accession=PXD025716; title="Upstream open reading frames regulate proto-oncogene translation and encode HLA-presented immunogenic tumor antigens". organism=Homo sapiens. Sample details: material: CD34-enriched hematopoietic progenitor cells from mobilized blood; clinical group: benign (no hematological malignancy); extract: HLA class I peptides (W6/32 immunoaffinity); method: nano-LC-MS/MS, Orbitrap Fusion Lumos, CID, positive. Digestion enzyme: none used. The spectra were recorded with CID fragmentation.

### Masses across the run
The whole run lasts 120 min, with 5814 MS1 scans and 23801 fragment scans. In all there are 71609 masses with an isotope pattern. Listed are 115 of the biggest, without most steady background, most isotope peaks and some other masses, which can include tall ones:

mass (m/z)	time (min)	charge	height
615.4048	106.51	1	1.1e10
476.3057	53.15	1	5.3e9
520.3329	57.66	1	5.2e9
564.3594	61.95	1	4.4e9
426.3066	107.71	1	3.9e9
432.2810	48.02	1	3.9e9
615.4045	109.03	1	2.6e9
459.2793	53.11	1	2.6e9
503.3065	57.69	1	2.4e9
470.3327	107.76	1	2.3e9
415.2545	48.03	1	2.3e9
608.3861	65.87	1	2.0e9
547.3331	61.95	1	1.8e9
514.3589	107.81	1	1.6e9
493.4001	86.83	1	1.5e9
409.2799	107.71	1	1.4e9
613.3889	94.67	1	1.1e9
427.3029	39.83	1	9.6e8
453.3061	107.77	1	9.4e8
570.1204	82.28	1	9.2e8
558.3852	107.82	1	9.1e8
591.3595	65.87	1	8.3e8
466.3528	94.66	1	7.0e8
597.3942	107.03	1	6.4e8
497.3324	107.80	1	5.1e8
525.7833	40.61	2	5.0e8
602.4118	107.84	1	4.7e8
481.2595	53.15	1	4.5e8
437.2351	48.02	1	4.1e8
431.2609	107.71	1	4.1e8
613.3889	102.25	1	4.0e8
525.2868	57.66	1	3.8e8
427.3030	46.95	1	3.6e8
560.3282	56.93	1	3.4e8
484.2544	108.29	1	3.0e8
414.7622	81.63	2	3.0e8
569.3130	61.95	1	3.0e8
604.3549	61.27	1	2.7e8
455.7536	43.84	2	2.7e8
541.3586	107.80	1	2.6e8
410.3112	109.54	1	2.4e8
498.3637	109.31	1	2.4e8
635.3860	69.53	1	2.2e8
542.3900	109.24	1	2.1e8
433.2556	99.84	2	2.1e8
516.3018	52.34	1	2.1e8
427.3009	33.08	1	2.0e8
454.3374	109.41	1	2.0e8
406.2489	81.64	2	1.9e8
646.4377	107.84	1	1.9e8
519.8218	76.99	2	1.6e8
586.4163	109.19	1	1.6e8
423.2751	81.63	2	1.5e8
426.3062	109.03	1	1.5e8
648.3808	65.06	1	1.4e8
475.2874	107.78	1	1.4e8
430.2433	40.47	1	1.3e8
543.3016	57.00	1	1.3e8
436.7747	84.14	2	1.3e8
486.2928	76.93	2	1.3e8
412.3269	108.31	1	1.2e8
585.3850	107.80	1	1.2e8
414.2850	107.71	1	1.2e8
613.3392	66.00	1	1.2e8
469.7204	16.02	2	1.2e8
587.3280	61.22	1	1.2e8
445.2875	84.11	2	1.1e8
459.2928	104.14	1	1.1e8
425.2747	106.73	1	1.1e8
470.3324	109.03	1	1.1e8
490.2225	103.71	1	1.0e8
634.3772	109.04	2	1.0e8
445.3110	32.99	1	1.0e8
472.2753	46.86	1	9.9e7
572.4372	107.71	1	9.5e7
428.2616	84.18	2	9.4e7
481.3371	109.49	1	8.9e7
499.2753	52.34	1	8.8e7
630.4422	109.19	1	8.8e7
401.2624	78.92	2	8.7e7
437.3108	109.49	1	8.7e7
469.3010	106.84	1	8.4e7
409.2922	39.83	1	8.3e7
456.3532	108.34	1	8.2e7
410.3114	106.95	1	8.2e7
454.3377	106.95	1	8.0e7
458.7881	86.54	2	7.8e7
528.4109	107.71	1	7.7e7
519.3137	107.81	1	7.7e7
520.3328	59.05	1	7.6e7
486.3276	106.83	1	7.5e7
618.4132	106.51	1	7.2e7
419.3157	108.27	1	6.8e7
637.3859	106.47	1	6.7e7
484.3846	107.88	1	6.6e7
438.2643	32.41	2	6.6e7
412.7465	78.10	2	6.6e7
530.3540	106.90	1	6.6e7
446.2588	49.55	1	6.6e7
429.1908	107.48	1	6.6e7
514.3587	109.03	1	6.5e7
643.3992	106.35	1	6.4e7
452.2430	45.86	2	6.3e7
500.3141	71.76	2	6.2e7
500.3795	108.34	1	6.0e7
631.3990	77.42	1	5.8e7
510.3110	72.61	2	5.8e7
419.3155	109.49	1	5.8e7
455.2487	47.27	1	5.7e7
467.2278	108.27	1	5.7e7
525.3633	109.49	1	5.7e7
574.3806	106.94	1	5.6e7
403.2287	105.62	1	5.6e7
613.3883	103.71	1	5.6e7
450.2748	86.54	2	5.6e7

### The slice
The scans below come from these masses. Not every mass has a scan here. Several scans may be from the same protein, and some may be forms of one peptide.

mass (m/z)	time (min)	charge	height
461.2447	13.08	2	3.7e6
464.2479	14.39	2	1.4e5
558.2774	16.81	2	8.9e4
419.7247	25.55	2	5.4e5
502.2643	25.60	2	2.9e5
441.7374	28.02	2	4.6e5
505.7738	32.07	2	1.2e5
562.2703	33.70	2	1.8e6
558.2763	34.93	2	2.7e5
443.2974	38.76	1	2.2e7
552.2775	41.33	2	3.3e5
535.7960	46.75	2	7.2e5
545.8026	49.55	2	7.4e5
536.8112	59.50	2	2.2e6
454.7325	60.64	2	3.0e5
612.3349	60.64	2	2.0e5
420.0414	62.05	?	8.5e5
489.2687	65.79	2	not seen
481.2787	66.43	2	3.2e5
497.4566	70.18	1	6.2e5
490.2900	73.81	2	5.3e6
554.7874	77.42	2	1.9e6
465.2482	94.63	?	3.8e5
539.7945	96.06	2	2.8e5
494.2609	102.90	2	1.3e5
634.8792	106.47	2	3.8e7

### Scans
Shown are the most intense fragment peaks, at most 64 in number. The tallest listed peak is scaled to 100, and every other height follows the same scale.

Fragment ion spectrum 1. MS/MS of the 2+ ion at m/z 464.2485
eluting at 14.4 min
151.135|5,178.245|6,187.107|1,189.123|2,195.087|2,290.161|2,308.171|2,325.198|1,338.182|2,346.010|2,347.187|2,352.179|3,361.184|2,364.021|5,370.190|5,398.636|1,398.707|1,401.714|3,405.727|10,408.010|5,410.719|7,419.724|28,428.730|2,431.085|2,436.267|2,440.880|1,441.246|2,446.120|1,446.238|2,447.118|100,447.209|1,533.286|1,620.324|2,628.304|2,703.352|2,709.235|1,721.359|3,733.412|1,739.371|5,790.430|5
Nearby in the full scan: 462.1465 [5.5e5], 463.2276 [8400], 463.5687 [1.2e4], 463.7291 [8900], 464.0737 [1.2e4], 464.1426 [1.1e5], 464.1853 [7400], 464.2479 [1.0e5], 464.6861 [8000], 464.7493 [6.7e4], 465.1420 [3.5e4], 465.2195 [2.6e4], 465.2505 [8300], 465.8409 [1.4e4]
Candidate sequences: {"HGLKSTDVA": "near certain"}
From: Plastin-2 (LCP1, P13796)
Annotation:
189.123	y(2)
195.087	b(2)
290.161	b(3)-H2O
308.171	b(3)
361.184	b(7)-H2O^2+
370.190	b(7)^2+
410.719	b(8)-H2O^2+
419.724	b(8)^2+
436.267	b(4)
620.324	y(6)
721.359	b(7)-H2O
733.412	y(7)
739.371	b(7)
790.430	y(8)

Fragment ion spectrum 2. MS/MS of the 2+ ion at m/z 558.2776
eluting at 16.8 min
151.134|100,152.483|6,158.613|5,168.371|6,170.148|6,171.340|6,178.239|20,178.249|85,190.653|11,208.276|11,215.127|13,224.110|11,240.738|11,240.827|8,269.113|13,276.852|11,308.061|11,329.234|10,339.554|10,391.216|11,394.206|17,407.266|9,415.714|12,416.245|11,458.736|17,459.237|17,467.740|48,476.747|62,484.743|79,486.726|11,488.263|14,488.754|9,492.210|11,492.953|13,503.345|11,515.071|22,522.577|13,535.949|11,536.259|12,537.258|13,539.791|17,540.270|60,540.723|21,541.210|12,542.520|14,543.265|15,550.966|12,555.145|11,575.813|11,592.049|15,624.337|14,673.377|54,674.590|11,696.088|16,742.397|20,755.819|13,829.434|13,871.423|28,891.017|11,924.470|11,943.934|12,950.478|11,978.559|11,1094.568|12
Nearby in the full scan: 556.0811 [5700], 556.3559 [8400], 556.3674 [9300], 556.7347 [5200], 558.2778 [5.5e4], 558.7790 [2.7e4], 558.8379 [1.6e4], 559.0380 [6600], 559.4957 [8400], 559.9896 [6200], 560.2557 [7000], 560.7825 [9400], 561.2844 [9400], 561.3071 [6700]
Candidate sequences: {"FPSRGKSSSY": "near certain"}
From: Fibrinogen alpha chain (FGA, P02671)
Annotation:
269.113	y(2)
415.714	b(8)-NH3^2+
458.736	b(9)-H2O^2+
459.237	b(9)-H2O^2+ 13C
467.740	b(9)^2+
484.743	y(9)^2+
488.263	b(4)
673.377	b(6)
742.397	b(7)-H2O
829.434	b(8)-H2O
871.423	y(8)

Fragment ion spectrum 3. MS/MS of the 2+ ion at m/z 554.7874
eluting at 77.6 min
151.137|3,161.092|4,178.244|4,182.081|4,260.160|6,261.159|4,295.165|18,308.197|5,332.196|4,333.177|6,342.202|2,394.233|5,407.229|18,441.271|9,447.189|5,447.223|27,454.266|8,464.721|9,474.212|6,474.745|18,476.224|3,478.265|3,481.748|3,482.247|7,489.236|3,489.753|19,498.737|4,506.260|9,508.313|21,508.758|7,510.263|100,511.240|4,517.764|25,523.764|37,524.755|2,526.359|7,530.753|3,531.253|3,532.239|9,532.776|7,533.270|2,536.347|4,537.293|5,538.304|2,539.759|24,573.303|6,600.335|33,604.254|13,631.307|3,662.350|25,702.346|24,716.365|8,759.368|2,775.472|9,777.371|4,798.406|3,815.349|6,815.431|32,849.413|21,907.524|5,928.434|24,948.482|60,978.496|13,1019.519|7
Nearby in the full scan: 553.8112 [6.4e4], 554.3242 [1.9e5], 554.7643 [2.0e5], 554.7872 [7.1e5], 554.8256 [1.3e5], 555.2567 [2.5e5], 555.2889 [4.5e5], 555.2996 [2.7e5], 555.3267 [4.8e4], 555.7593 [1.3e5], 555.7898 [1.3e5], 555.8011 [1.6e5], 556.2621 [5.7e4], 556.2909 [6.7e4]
Candidate sequences: {"FLADPSAFVAA": "near certain"}
From: Putative ribosomal protein uL10-like (RPLP0P6, Q8NHW5) (or a close relative)
Annotation:
161.092	y(2)
260.160	y(3)
261.159	b(2)
332.196	b(3)
407.229	y(4)
447.223	b(4)
478.265	y(5)
573.303	int. PSAFVA
631.307	b(6)
662.350	y(7)
702.346	b(7)
759.368	y(8)-H2O
777.371	y(8)
849.413	b(8)
948.482	b(9)
1019.519	b(10)
Probably mixed in: VLM(+15.99)ENIVYL [z=2] - y(2) 295.165, y(3) 394.233, b(4) 489.236, b(6) 716.365, b(7) 815.431, b(8) 978.496

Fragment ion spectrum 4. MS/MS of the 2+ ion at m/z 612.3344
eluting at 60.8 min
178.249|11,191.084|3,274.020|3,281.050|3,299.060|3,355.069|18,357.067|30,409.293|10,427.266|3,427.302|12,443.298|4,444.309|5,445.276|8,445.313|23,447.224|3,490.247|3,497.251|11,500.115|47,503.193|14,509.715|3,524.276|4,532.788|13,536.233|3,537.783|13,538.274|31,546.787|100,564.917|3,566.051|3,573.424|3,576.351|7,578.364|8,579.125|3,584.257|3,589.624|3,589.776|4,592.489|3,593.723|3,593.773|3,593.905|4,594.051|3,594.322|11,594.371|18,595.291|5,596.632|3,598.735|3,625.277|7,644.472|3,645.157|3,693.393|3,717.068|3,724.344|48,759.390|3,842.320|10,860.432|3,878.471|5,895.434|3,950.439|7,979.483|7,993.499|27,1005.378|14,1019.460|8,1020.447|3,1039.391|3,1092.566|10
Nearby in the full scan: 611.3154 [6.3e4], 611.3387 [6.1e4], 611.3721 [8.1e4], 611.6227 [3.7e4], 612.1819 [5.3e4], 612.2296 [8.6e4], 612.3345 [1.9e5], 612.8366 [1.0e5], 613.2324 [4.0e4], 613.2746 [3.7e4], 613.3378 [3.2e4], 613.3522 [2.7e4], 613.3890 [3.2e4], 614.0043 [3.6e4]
Candidate sequences: {"THIILDNADVL": "near certain"}
From: Protein mono-ADP-ribosyltransferase PARP4 (PARP4, Q9UKK3)
Annotation:
497.251	b(9)^2+
537.783	b(10)-H2O^2+
538.274	b(10)-NH3^2+
546.787	b(10)^2+
578.364	b(5)
693.393	b(6)
759.390	y(7)
878.471	b(8)
993.499	b(9)
1092.566	b(10)

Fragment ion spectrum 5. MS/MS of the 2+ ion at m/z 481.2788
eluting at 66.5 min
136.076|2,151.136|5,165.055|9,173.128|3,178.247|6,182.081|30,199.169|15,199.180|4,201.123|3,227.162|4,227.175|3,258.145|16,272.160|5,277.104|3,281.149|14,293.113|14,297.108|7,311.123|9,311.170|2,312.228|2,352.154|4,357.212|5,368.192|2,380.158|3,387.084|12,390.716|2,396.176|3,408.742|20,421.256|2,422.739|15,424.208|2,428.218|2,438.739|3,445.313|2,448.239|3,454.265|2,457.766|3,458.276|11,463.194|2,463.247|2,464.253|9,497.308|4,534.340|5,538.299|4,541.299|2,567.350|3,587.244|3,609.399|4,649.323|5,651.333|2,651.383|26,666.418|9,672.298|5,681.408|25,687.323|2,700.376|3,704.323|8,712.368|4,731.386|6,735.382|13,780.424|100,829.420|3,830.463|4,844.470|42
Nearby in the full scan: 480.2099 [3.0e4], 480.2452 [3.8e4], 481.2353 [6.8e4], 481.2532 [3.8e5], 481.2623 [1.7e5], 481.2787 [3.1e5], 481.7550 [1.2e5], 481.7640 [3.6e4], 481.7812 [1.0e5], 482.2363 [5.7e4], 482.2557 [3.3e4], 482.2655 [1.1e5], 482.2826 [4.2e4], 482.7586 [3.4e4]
Candidate sequences: {"LLGHIFYV": "near certain"}
From: MAU2 chromatid cohesion factor homolog (MAU2, Q9Y6X3)
Annotation:
136.076	immonium Y
199.180	a(2)
227.175	b(2)
281.149	y(2)
368.192	y(6)^2+
421.256	b(4)
422.739	b(7)^2+
428.218	y(3)
534.340	b(5)
541.299	y(4)
681.408	b(6)
735.382	y(6)
844.470	b(7)
Probably mixed in: NPVGGLLEY [z=2] - y(1) 182.081, y(2) 311.123, b(3) 311.170, y(3) 424.208, b(6) 538.299, y(6) 651.333, b(7) 651.383, b(8) 780.424

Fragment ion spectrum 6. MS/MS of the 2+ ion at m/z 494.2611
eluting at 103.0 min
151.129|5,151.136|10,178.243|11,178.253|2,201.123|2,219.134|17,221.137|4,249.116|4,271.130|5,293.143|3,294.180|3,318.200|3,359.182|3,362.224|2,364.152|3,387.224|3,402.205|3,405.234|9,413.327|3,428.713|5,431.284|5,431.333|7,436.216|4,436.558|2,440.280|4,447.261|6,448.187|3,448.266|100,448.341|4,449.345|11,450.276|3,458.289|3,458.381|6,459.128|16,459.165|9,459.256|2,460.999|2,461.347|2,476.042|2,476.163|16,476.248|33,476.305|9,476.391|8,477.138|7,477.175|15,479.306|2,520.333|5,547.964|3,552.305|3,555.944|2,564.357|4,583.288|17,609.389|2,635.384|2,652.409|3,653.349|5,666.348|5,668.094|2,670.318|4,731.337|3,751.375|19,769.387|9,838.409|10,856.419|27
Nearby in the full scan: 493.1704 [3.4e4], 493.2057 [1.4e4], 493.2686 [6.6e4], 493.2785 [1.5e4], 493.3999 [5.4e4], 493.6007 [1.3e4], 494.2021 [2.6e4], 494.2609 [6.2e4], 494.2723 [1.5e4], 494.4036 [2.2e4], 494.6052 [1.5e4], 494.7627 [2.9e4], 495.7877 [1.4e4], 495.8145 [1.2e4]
Candidate sequences: {"(-17.03)-QPINFSVSL": "near certain"}
From: Protein transport protein Sec16A (SEC16A, O15027)
Annotation:
201.123	y(2)-H2O
219.134	y(2)
294.180	a(3)
318.200	y(3)
387.224	y(4)-H2O
405.234	y(4)
436.216	b(4)
552.305	y(5)
583.288	b(5)
666.348	y(6)
670.318	b(6)
751.375	b(7)-H2O
769.387	b(7)
838.409	b(8)-H2O
856.419	b(8)

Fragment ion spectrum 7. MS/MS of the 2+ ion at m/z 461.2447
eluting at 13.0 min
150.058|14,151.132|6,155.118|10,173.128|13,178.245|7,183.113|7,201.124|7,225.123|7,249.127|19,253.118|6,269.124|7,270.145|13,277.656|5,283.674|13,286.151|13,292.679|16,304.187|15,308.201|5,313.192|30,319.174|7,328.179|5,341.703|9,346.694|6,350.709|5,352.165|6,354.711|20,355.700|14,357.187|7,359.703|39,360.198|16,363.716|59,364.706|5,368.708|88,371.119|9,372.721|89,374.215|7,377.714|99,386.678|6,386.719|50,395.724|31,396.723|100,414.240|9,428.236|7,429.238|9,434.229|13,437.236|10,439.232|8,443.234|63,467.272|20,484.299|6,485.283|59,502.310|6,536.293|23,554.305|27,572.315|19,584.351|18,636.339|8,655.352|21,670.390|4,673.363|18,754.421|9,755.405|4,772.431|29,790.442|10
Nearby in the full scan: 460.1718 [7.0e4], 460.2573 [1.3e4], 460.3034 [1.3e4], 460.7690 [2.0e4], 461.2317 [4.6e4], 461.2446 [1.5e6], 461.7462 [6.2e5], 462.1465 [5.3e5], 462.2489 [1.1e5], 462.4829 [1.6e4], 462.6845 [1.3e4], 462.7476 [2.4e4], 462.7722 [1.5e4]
Candidate sequences: {"ERAKSTVM": "near certain"}
From: Small integral membrane protein 24 (SMIM24, O75264)
Annotation:
150.058	y(1)
173.128	int. TV-CO
183.113	int. TV-H2O
201.124	int. TV
249.127	y(2)
269.124	b(2)-NH3
277.656	b(5)-H2O^2+
286.151	b(2)
328.179	b(6)-H2O^2+
357.187	b(3)
377.714	b(7)-H2O^2+
386.719	b(7)^2+
396.723	y(7)^2+
467.272	b(4)-H2O
485.283	b(4)
554.305	b(5)-H2O
572.315	b(5)
636.339	y(6)
655.352	b(6)-H2O
673.363	b(6)
754.421	b(7)-H2O
755.405	b(7)-NH3
772.431	b(7)

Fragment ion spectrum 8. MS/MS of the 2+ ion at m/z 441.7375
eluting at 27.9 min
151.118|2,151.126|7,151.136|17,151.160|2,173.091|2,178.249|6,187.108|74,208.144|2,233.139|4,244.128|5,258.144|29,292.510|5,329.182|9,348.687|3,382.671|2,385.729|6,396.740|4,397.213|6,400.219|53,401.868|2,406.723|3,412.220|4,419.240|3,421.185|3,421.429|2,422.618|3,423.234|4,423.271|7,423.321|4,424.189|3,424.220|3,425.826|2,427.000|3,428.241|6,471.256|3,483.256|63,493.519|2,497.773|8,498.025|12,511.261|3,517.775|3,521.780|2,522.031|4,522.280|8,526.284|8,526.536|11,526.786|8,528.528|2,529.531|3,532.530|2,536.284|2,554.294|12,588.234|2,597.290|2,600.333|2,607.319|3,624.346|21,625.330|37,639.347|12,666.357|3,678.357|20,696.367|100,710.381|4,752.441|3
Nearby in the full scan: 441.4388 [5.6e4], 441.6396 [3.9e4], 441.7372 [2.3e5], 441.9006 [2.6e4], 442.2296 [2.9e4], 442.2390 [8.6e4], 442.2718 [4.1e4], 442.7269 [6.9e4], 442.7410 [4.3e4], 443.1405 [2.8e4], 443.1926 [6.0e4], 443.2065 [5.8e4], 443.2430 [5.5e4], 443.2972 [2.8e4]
Candidate sequences: {"TAAPAAAAAPA": "near certain"}
From: Putative ribosomal protein uL10-like (RPLP0P6, Q8NHW5) (or a close relative)
Annotation:
173.091	b(2)
187.108	y(2)
244.128	b(3)
258.144	y(3)
329.182	y(4)
400.219	y(5)
412.220	b(5)
471.256	y(6)
483.256	b(6)
536.284	b(7)-H2O
554.294	b(7)
607.319	b(8)-H2O
625.330	b(8)
639.347	y(8)
678.357	b(9)-H2O
696.367	b(9)
710.381	y(9)

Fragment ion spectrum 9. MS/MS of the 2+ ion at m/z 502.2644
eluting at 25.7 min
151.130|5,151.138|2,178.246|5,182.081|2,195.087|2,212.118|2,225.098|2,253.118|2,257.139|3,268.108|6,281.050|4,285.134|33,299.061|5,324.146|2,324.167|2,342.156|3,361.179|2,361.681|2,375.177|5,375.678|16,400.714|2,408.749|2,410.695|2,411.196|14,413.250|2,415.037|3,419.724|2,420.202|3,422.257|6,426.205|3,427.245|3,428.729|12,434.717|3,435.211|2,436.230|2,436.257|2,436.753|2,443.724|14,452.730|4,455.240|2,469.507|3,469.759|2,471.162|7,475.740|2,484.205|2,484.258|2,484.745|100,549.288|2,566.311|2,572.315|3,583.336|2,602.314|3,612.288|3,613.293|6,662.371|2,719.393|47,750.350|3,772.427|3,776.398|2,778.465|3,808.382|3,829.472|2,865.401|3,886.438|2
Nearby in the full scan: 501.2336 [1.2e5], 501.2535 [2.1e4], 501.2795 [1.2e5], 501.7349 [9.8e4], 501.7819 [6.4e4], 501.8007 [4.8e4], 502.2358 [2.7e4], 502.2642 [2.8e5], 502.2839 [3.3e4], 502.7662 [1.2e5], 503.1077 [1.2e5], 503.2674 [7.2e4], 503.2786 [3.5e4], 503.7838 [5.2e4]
Candidate sequences: {"FHGLKSTDV": "near certain"}
From: Plastin-2 (LCP1, P13796)
Annotation:
257.139	a(2)
285.134	b(2)
324.146	b(3)-H2O
342.156	b(3)
419.724	y(8)-H2O^2+
427.245	a(4)
428.729	y(8)^2+
434.717	b(8)-H2O^2+
435.211	b(8)-NH3^2+
443.724	b(8)^2+
455.240	b(4)
549.288	y(5)
566.311	b(5)-NH3
583.336	b(5)
662.371	y(6)
719.393	y(7)
886.438	b(8)

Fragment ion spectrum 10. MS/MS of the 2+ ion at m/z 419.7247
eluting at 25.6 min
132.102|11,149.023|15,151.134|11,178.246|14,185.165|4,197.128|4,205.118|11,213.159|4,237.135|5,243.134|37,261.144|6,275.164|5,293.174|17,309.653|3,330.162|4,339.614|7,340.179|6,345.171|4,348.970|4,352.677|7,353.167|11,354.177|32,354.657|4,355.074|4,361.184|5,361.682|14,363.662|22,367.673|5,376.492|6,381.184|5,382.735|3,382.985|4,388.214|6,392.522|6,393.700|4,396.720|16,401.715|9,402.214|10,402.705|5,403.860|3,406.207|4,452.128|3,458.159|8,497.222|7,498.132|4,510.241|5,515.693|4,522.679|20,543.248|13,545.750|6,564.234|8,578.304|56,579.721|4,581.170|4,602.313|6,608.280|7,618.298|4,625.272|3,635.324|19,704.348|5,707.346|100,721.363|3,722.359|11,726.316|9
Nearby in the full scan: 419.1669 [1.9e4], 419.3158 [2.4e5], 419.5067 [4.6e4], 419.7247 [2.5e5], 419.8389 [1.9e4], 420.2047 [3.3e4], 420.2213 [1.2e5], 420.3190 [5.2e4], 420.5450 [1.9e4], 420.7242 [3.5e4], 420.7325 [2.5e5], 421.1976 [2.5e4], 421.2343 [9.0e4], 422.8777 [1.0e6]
Candidate sequences: {"VHQGGVEL": "very likely"}
From: Kinetochore protein Spc24 (SPC24, Q8NBT2)
Annotation:
132.102	y(1)
237.135	b(2)
243.134	y(2)-H2O
261.144	y(2)
345.171	b(7)-H2O^2+
354.177	b(7)^2+
361.184	y(7)-H2O^2+
578.304	b(6)
602.313	y(6)
707.346	b(7)
721.363	y(7)-H2O

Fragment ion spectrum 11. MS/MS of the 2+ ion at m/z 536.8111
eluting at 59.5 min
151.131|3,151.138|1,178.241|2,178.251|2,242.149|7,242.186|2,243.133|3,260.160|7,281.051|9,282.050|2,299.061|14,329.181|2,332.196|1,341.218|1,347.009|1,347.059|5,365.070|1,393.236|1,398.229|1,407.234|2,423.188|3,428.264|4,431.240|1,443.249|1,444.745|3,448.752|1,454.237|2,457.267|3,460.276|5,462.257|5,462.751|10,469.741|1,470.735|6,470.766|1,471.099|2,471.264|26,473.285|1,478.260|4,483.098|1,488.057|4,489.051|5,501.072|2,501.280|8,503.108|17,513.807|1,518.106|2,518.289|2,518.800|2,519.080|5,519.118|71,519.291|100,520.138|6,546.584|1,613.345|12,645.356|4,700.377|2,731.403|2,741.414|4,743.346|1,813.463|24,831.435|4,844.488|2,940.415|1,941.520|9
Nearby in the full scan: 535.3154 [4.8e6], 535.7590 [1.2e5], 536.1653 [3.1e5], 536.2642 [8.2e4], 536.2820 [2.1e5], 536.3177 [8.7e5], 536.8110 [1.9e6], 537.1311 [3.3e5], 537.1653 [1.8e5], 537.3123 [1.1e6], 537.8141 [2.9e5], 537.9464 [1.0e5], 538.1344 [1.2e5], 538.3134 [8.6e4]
Candidate sequences: {"KLWGQSIQL": "near certain"}
From: Transcriptional protein SWT1 (SWT1, Q5T5J6)
Annotation:
242.149	y(2)-H2O
242.186	b(2)
243.133	y(2)-NH3
260.160	y(2)
329.181	int. QSI
398.229	b(7)-H2O^2+
407.234	b(7)^2+
428.264	b(3)
443.249	y(4)-NH3
460.276	y(4)
462.257	b(8)-H2O^2+
462.751	b(8)-NH3^2+
471.264	b(8)^2+
613.345	b(5)
645.356	y(6)
700.377	b(6)
813.463	b(7)
831.435	y(7)
941.520	b(8)

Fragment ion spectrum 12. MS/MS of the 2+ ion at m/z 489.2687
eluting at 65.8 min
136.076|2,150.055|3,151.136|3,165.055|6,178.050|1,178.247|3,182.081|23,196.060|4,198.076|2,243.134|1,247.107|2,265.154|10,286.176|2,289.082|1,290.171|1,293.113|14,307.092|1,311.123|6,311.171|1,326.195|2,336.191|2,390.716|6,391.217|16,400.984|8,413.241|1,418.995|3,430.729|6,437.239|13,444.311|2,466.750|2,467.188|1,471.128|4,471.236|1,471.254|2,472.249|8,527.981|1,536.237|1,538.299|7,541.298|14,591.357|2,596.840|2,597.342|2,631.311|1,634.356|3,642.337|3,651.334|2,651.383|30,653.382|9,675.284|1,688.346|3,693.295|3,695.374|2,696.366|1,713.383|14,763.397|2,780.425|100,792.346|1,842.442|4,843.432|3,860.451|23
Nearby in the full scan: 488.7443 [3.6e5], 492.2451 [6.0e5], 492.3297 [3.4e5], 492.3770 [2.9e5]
Candidate sequences: {"ILDAQTAFV": "near certain"}
From: Multidrug resistance-associated protein 1 (ABCC1, P33527)
Annotation:
265.154	y(2)
336.191	y(3)
413.241	b(4)
437.239	y(4)
541.298	b(5)
695.374	b(7)-H2O
713.383	b(7)
842.442	b(8)-H2O
860.451	b(8)

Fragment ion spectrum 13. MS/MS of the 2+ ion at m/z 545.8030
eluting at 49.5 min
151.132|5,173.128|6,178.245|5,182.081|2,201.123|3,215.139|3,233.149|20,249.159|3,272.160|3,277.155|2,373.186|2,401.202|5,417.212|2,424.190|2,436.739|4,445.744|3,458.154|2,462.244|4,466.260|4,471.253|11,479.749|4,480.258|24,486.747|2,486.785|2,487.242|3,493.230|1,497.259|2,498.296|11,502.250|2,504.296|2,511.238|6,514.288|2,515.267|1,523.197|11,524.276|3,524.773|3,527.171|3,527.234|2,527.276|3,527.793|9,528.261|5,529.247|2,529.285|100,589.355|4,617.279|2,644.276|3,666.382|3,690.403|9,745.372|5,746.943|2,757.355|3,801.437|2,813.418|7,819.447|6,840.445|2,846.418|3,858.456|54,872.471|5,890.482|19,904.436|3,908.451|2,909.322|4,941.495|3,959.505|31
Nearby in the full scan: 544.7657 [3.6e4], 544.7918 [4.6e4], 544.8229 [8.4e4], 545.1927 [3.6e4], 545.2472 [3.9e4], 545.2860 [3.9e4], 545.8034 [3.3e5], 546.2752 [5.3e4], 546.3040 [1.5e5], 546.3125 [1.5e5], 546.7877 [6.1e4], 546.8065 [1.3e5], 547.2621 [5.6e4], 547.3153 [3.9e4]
Candidate sequences: {"SLAETDKITL": "near certain"}
From: V-type proton ATPase catalytic subunit A (ATP6V1A, P38606)
Annotation:
173.128	a(2)
201.123	b(2)
215.139	y(2)-H2O
233.149	y(2)
272.160	b(3)
373.186	b(7)^2+
401.202	b(4)
436.739	y(8)-H2O^2+
445.744	y(8)^2+
471.253	b(9)-H2O^2+
480.258	b(9)^2+
502.250	b(5)
589.355	y(5)
617.279	b(6)
690.403	y(6)
745.372	b(7)
801.437	y(7)-H2O
819.447	y(7)
840.445	b(8)-H2O
858.456	b(8)
872.471	y(8)-H2O
890.482	y(8)
941.495	b(9)-H2O
959.505	b(9)

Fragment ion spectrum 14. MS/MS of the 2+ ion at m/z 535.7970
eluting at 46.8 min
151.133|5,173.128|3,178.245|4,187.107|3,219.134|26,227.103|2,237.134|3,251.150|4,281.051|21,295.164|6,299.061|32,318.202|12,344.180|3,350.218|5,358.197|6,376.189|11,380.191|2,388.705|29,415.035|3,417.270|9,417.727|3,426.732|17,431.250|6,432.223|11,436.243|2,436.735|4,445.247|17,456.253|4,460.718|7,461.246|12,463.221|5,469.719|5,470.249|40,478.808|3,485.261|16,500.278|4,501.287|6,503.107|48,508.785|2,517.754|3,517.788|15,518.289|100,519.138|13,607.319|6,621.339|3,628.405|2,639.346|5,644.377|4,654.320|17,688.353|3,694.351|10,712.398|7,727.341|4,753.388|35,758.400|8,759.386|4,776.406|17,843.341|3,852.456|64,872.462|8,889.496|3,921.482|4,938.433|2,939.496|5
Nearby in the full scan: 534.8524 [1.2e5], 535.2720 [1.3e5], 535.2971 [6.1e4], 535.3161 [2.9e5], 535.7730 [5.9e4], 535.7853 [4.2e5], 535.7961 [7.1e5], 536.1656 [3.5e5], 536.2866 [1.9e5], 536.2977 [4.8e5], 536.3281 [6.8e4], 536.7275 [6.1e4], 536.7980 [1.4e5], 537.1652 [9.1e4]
Candidate sequences: {"THSNTIVVSL": "likely"}
Annotation:
219.134	y(2)
318.202	y(3)
417.270	y(4)
417.727	b(8)-H2O^2+
426.732	b(8)^2+
461.246	b(9)-H2O^2+
470.249	b(9)^2+
654.320	b(6)
753.388	b(7)
852.456	b(8)
921.482	b(9)-H2O
939.496	b(9)

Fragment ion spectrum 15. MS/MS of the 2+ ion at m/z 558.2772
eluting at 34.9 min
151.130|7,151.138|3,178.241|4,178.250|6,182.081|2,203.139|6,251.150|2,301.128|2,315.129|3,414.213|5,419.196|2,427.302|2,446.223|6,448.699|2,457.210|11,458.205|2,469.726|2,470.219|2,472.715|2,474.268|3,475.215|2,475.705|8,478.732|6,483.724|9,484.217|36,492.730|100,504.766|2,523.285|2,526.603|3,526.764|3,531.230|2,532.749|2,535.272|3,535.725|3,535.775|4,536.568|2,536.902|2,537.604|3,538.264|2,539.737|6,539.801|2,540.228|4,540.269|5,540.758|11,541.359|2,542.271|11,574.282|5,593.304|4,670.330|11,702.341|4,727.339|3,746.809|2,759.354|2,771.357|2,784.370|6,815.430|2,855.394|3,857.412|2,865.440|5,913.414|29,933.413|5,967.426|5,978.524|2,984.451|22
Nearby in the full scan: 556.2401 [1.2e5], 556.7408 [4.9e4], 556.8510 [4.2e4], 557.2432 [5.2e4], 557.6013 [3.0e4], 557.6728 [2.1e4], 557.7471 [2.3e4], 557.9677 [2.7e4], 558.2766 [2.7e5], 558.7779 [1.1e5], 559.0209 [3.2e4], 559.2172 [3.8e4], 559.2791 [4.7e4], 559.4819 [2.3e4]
Candidate sequences: {"YHIQQNEAL": "near certain"}
From: Mitochondrial import inner membrane translocase subunit Tim9 (TIMM9, Q9Y5J7)
Annotation:
203.139	y(2)
251.150	int. HI
301.128	b(2)
315.129	int. NEA
414.213	b(3)
446.223	y(4)
448.699	b(7)-NH3^2+
457.210	b(7)^2+
483.724	b(8)-H2O^2+
484.217	b(8)-NH3^2+
492.730	b(8)^2+
542.271	b(4)
574.282	y(5)
670.330	b(5)
702.341	y(6)
784.370	b(6)
815.430	y(7)
913.414	b(7)
967.426	b(8)-NH3
984.451	b(8)

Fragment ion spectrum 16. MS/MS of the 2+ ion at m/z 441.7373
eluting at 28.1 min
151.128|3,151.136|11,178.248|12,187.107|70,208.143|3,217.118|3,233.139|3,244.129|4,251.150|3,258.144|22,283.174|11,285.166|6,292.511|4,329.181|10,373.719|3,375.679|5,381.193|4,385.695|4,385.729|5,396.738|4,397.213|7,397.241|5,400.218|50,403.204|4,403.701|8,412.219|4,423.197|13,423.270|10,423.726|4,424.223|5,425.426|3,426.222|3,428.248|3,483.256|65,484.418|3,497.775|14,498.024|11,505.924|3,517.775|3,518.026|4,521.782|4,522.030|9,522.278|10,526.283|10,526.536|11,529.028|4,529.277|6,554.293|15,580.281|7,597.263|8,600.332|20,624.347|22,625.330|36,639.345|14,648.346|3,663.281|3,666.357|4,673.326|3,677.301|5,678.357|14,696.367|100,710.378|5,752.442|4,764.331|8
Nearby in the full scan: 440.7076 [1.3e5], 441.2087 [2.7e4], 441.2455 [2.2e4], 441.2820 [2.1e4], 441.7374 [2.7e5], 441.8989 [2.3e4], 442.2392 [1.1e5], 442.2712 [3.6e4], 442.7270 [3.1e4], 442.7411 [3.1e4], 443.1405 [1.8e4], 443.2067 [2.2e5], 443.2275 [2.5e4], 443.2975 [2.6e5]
Same precursor as scan 8 and at about the same time. The peaks in common include that scan's b(8), b(9), y(2), y(3), y(4), y(5), y(8) and y(9).
Candidate sequences: {"TAAPAAAAAPA": "near certain"}
From: Putative ribosomal protein uL10-like (RPLP0P6, Q8NHW5) (or a close relative)
Annotation:
187.107	y(2)
244.129	b(3)
258.144	y(3)
329.181	y(4)
400.218	y(5)
412.219	b(5)
483.256	b(6)
554.293	b(7)
625.330	b(8)
639.345	y(8)
678.357	b(9)-H2O
696.367	b(9)
710.378	y(9)

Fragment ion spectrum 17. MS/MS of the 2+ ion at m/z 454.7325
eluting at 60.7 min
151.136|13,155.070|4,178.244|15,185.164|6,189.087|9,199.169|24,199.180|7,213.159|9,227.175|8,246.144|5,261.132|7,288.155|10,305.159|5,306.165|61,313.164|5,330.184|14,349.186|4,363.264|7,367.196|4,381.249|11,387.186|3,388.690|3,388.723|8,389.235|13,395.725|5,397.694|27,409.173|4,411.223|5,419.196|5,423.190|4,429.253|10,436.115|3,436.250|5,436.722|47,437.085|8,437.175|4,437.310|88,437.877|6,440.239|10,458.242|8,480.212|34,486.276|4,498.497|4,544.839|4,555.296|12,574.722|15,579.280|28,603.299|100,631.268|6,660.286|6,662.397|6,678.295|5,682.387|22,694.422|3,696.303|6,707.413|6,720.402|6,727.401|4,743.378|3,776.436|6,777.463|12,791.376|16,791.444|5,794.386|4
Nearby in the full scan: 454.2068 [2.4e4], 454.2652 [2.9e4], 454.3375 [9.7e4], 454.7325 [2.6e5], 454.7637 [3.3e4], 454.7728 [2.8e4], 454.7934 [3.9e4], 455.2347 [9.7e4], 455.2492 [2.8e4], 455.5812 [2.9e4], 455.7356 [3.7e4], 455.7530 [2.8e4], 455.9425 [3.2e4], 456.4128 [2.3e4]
Candidate sequences: {"LLCVGASVM(+15.99)": "very likely"}
From: Serine incorporator 1 (SERINC1, Q9NRX5)
Annotation:
199.180	a(2)
227.175	b(2)
288.155	y(3)-CH4SO
330.184	b(3)
423.190	y(4)
429.253	b(4)
480.212	y(5)
486.276	b(5)
579.280	y(6)

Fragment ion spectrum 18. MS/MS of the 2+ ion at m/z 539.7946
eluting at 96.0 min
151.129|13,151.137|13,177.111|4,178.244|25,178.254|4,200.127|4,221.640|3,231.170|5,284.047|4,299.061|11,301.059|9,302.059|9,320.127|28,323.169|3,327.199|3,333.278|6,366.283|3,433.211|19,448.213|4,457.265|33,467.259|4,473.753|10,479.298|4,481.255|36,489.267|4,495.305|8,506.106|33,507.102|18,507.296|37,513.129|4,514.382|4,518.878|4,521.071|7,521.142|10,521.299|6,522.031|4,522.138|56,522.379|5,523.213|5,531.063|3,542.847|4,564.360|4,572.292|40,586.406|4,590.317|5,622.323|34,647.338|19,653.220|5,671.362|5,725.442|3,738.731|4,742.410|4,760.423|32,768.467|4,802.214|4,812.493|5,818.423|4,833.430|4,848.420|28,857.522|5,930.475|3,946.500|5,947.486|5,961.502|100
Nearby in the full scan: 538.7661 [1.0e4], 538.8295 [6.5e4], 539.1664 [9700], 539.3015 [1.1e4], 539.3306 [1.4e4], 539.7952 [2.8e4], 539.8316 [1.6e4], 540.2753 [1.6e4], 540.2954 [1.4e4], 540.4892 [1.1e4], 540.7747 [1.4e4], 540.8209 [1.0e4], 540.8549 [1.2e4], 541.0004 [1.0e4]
Candidate sequences: {"FLFVDPELV": "near certain"}
From: Phosphoinositide 3-kinase regulatory subunit 6 (PIK3R6, Q5UE93)
Annotation:
231.170	y(2)
457.265	y(4)
479.298	a(4)
507.296	b(4)
572.292	y(5)
622.323	b(5)
671.362	y(6)
818.423	y(7)
848.420	b(7)
961.502	b(8)

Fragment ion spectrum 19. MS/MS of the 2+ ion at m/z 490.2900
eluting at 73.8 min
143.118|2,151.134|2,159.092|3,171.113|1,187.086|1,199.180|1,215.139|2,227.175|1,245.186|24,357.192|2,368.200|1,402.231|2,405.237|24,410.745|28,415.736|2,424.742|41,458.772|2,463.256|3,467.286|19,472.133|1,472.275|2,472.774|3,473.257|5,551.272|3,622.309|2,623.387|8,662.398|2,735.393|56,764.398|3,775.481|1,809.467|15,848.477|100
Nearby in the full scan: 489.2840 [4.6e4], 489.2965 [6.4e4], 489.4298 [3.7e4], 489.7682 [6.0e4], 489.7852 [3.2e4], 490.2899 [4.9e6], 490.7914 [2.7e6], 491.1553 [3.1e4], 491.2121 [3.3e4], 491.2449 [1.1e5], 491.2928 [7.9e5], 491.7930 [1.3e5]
Candidate sequences: {"GLWGHALLL": "near certain"}
From: Protein transport protein Sec16A (SEC16A, O15027)
Annotation:
143.118	a(2)
159.092	immonium W
171.113	b(2)
227.175	y(2)-H2O
245.186	y(2)
357.192	b(3)
368.200	b(7)^2+
405.237	y(7)^2+
415.736	b(8)-H2O^2+
424.742	b(8)^2+
551.272	b(5)
622.309	b(6)
623.387	y(6)
735.393	b(7)
809.467	y(7)
848.477	b(8)

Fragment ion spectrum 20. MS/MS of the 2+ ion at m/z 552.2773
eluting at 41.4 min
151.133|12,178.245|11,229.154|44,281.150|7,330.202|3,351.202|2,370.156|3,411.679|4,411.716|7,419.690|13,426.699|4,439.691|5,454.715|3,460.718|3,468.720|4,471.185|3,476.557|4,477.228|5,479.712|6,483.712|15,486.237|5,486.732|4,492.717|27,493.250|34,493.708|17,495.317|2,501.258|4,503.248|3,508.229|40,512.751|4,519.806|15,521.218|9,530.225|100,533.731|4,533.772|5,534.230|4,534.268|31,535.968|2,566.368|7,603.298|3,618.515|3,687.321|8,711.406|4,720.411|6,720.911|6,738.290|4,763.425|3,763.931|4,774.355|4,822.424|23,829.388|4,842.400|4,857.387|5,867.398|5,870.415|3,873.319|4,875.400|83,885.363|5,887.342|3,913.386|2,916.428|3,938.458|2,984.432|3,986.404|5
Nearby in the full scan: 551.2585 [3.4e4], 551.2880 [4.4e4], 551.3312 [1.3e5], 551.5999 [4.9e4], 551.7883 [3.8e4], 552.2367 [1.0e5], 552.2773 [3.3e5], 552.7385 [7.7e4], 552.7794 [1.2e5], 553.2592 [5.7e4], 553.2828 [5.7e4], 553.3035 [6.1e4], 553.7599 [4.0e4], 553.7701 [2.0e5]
Candidate sequences: {"SRAWGESTPL": "near certain"}
From: Coagulation factor V (F5, P12259)
Annotation:
229.154	y(2)
330.202	y(3)
486.732	b(9)^2+
501.258	b(4)
603.298	y(6)
687.321	b(6)
774.355	b(7)
842.400	y(8)-H2O
857.387	b(8)-H2O
875.400	b(8)

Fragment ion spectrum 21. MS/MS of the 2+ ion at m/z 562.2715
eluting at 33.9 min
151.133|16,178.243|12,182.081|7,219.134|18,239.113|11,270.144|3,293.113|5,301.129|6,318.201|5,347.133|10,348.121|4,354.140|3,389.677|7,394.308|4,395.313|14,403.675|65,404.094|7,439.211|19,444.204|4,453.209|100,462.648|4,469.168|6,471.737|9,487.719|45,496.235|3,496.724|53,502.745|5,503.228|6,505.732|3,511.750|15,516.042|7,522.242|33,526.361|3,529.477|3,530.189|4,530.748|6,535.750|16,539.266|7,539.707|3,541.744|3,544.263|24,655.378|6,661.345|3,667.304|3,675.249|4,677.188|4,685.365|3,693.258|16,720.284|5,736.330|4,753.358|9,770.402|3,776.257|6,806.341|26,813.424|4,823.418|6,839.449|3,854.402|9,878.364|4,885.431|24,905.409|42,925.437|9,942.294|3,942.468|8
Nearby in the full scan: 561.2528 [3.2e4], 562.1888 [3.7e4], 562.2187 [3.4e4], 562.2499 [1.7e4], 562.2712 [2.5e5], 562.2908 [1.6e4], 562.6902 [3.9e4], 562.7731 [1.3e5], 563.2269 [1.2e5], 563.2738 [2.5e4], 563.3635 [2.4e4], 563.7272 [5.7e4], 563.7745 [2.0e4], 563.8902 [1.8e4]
Candidate sequences: {"THDDSHLVSL": "near certain"}
From: Echinoderm microtubule-associated protein-like 3 (EML3, Q32P44)
Annotation:
219.134	y(2)
239.113	b(2)
318.201	y(3)
347.133	b(6)^2+
354.140	b(3)
403.675	b(7)^2+
444.204	b(8)-H2O^2+
453.209	b(8)^2+
469.168	b(4)
487.719	b(9)-H2O^2+
496.724	b(9)^2+
502.745	y(9)-H2O^2+
511.750	y(9)^2+
655.378	y(6)
675.249	b(6)-H2O
693.258	b(6)
770.402	y(7)
806.341	b(7)
885.431	y(8)
905.409	b(8)

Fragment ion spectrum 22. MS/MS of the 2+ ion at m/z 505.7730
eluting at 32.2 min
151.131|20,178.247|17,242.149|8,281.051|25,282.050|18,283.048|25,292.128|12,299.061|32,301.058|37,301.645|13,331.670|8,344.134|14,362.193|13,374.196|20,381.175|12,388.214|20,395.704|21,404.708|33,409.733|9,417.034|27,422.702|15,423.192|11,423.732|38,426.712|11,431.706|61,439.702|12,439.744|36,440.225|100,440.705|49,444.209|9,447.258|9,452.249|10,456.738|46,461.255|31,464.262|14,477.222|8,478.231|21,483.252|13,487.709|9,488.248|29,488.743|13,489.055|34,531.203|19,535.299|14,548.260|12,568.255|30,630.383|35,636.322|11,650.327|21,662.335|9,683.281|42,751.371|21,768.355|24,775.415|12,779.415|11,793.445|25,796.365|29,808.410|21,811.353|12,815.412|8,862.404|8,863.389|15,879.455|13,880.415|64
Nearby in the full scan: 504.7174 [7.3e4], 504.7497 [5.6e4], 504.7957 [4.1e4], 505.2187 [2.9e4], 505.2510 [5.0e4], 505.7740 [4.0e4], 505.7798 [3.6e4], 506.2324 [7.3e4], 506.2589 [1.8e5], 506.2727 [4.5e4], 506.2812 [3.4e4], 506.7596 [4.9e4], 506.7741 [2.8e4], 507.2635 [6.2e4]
Candidate sequences: {"HHVYVTAAL": "likely"}
From: Cleavage stimulation factor subunit 3 (CSTF3, Q12996), if the peptide is right
Annotation:
374.196	b(3)
395.704	b(7)-H2O^2+
404.708	b(7)^2+
440.225	b(8)^2+
636.322	b(5)
808.410	b(7)
879.455	b(8)
Probably mixed in: QHVVADTEL [z=2] - y(3) 362.193, b(4) 464.262, y(4) 477.222, b(5) 535.299, y(5) 548.260, b(6) 650.327, b(7) 751.371, b(8) 880.415

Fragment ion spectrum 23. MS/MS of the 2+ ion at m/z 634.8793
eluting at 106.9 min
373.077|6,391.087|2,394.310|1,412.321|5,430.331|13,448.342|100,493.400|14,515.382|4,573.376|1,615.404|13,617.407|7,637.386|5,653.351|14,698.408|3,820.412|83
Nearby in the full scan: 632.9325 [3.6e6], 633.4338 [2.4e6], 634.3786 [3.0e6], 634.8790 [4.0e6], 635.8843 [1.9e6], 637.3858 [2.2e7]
Candidate sequences: none found

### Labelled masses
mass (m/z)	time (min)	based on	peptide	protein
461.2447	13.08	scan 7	ERAKSTVM	SMIM24
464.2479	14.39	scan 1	HGLKSTDVA	LCP1
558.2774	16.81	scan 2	FPSRGKSSSY	FGA
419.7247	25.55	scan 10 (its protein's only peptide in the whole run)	VHQGGVEL	SPC24 (rests on one peptide)
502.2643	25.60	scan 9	FHGLKSTDV	LCP1
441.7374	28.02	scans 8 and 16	TAAPAAAAAPA	RPLP0P6 (or a close relative)
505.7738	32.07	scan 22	HHVYVTAAL (uncertain)	CSTF3, if the peptide is right
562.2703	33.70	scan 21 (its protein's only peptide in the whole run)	THDDSHLVSL	EML3 (rests on one peptide)
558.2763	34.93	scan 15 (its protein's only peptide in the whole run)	YHIQQNEAL	TIMM9 (rests on one peptide)
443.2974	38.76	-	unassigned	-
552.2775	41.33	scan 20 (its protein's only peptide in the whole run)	SRAWGESTPL	F5 (rests on one peptide)
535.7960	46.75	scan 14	THSNTIVVSL (uncertain)	-
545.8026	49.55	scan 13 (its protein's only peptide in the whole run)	SLAETDKITL	ATP6V1A (rests on one peptide)
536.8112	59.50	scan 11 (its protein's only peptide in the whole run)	KLWGQSIQL	SWT1 (rests on one peptide)
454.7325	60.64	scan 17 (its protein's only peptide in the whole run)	LLCVGASVM(+15.99)	SERINC1 (rests on one peptide)
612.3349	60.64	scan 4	THIILDNADVL	PARP4
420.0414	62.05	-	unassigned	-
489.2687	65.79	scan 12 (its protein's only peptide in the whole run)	ILDAQTAFV	ABCC1 (rests on one peptide)
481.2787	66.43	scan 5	LLGHIFYV	MAU2
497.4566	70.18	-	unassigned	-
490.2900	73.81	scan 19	GLWGHALLL	SEC16A
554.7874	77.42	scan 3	FLADPSAFVAA	RPLP0P6 (or a close relative)
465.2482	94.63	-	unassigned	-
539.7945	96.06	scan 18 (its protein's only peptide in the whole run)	FLFVDPELV	PIK3R6 (rests on one peptide)
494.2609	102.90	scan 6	(-17.03)-QPINFSVSL	SEC16A
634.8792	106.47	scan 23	unassigned	-

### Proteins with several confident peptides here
- Scans 1 and 9: 2 peptides of Plastin-2 (LCP1, P13796). These scans cover residues 78-87 of its 627 residues.
- Scans 3, 8 and 16: 2 peptides of Putative ribosomal protein uL10-like (RPLP0P6, Q8NHW5). These scans cover residues 268-278 and 286-296 of its 317 residues. Each could also come from a close relative.
- Scans 6 and 19: 2 peptides of Protein transport protein Sec16A (SEC16A, O15027). These scans cover residues 841-849 and 1641-1649 of its 2357 residues.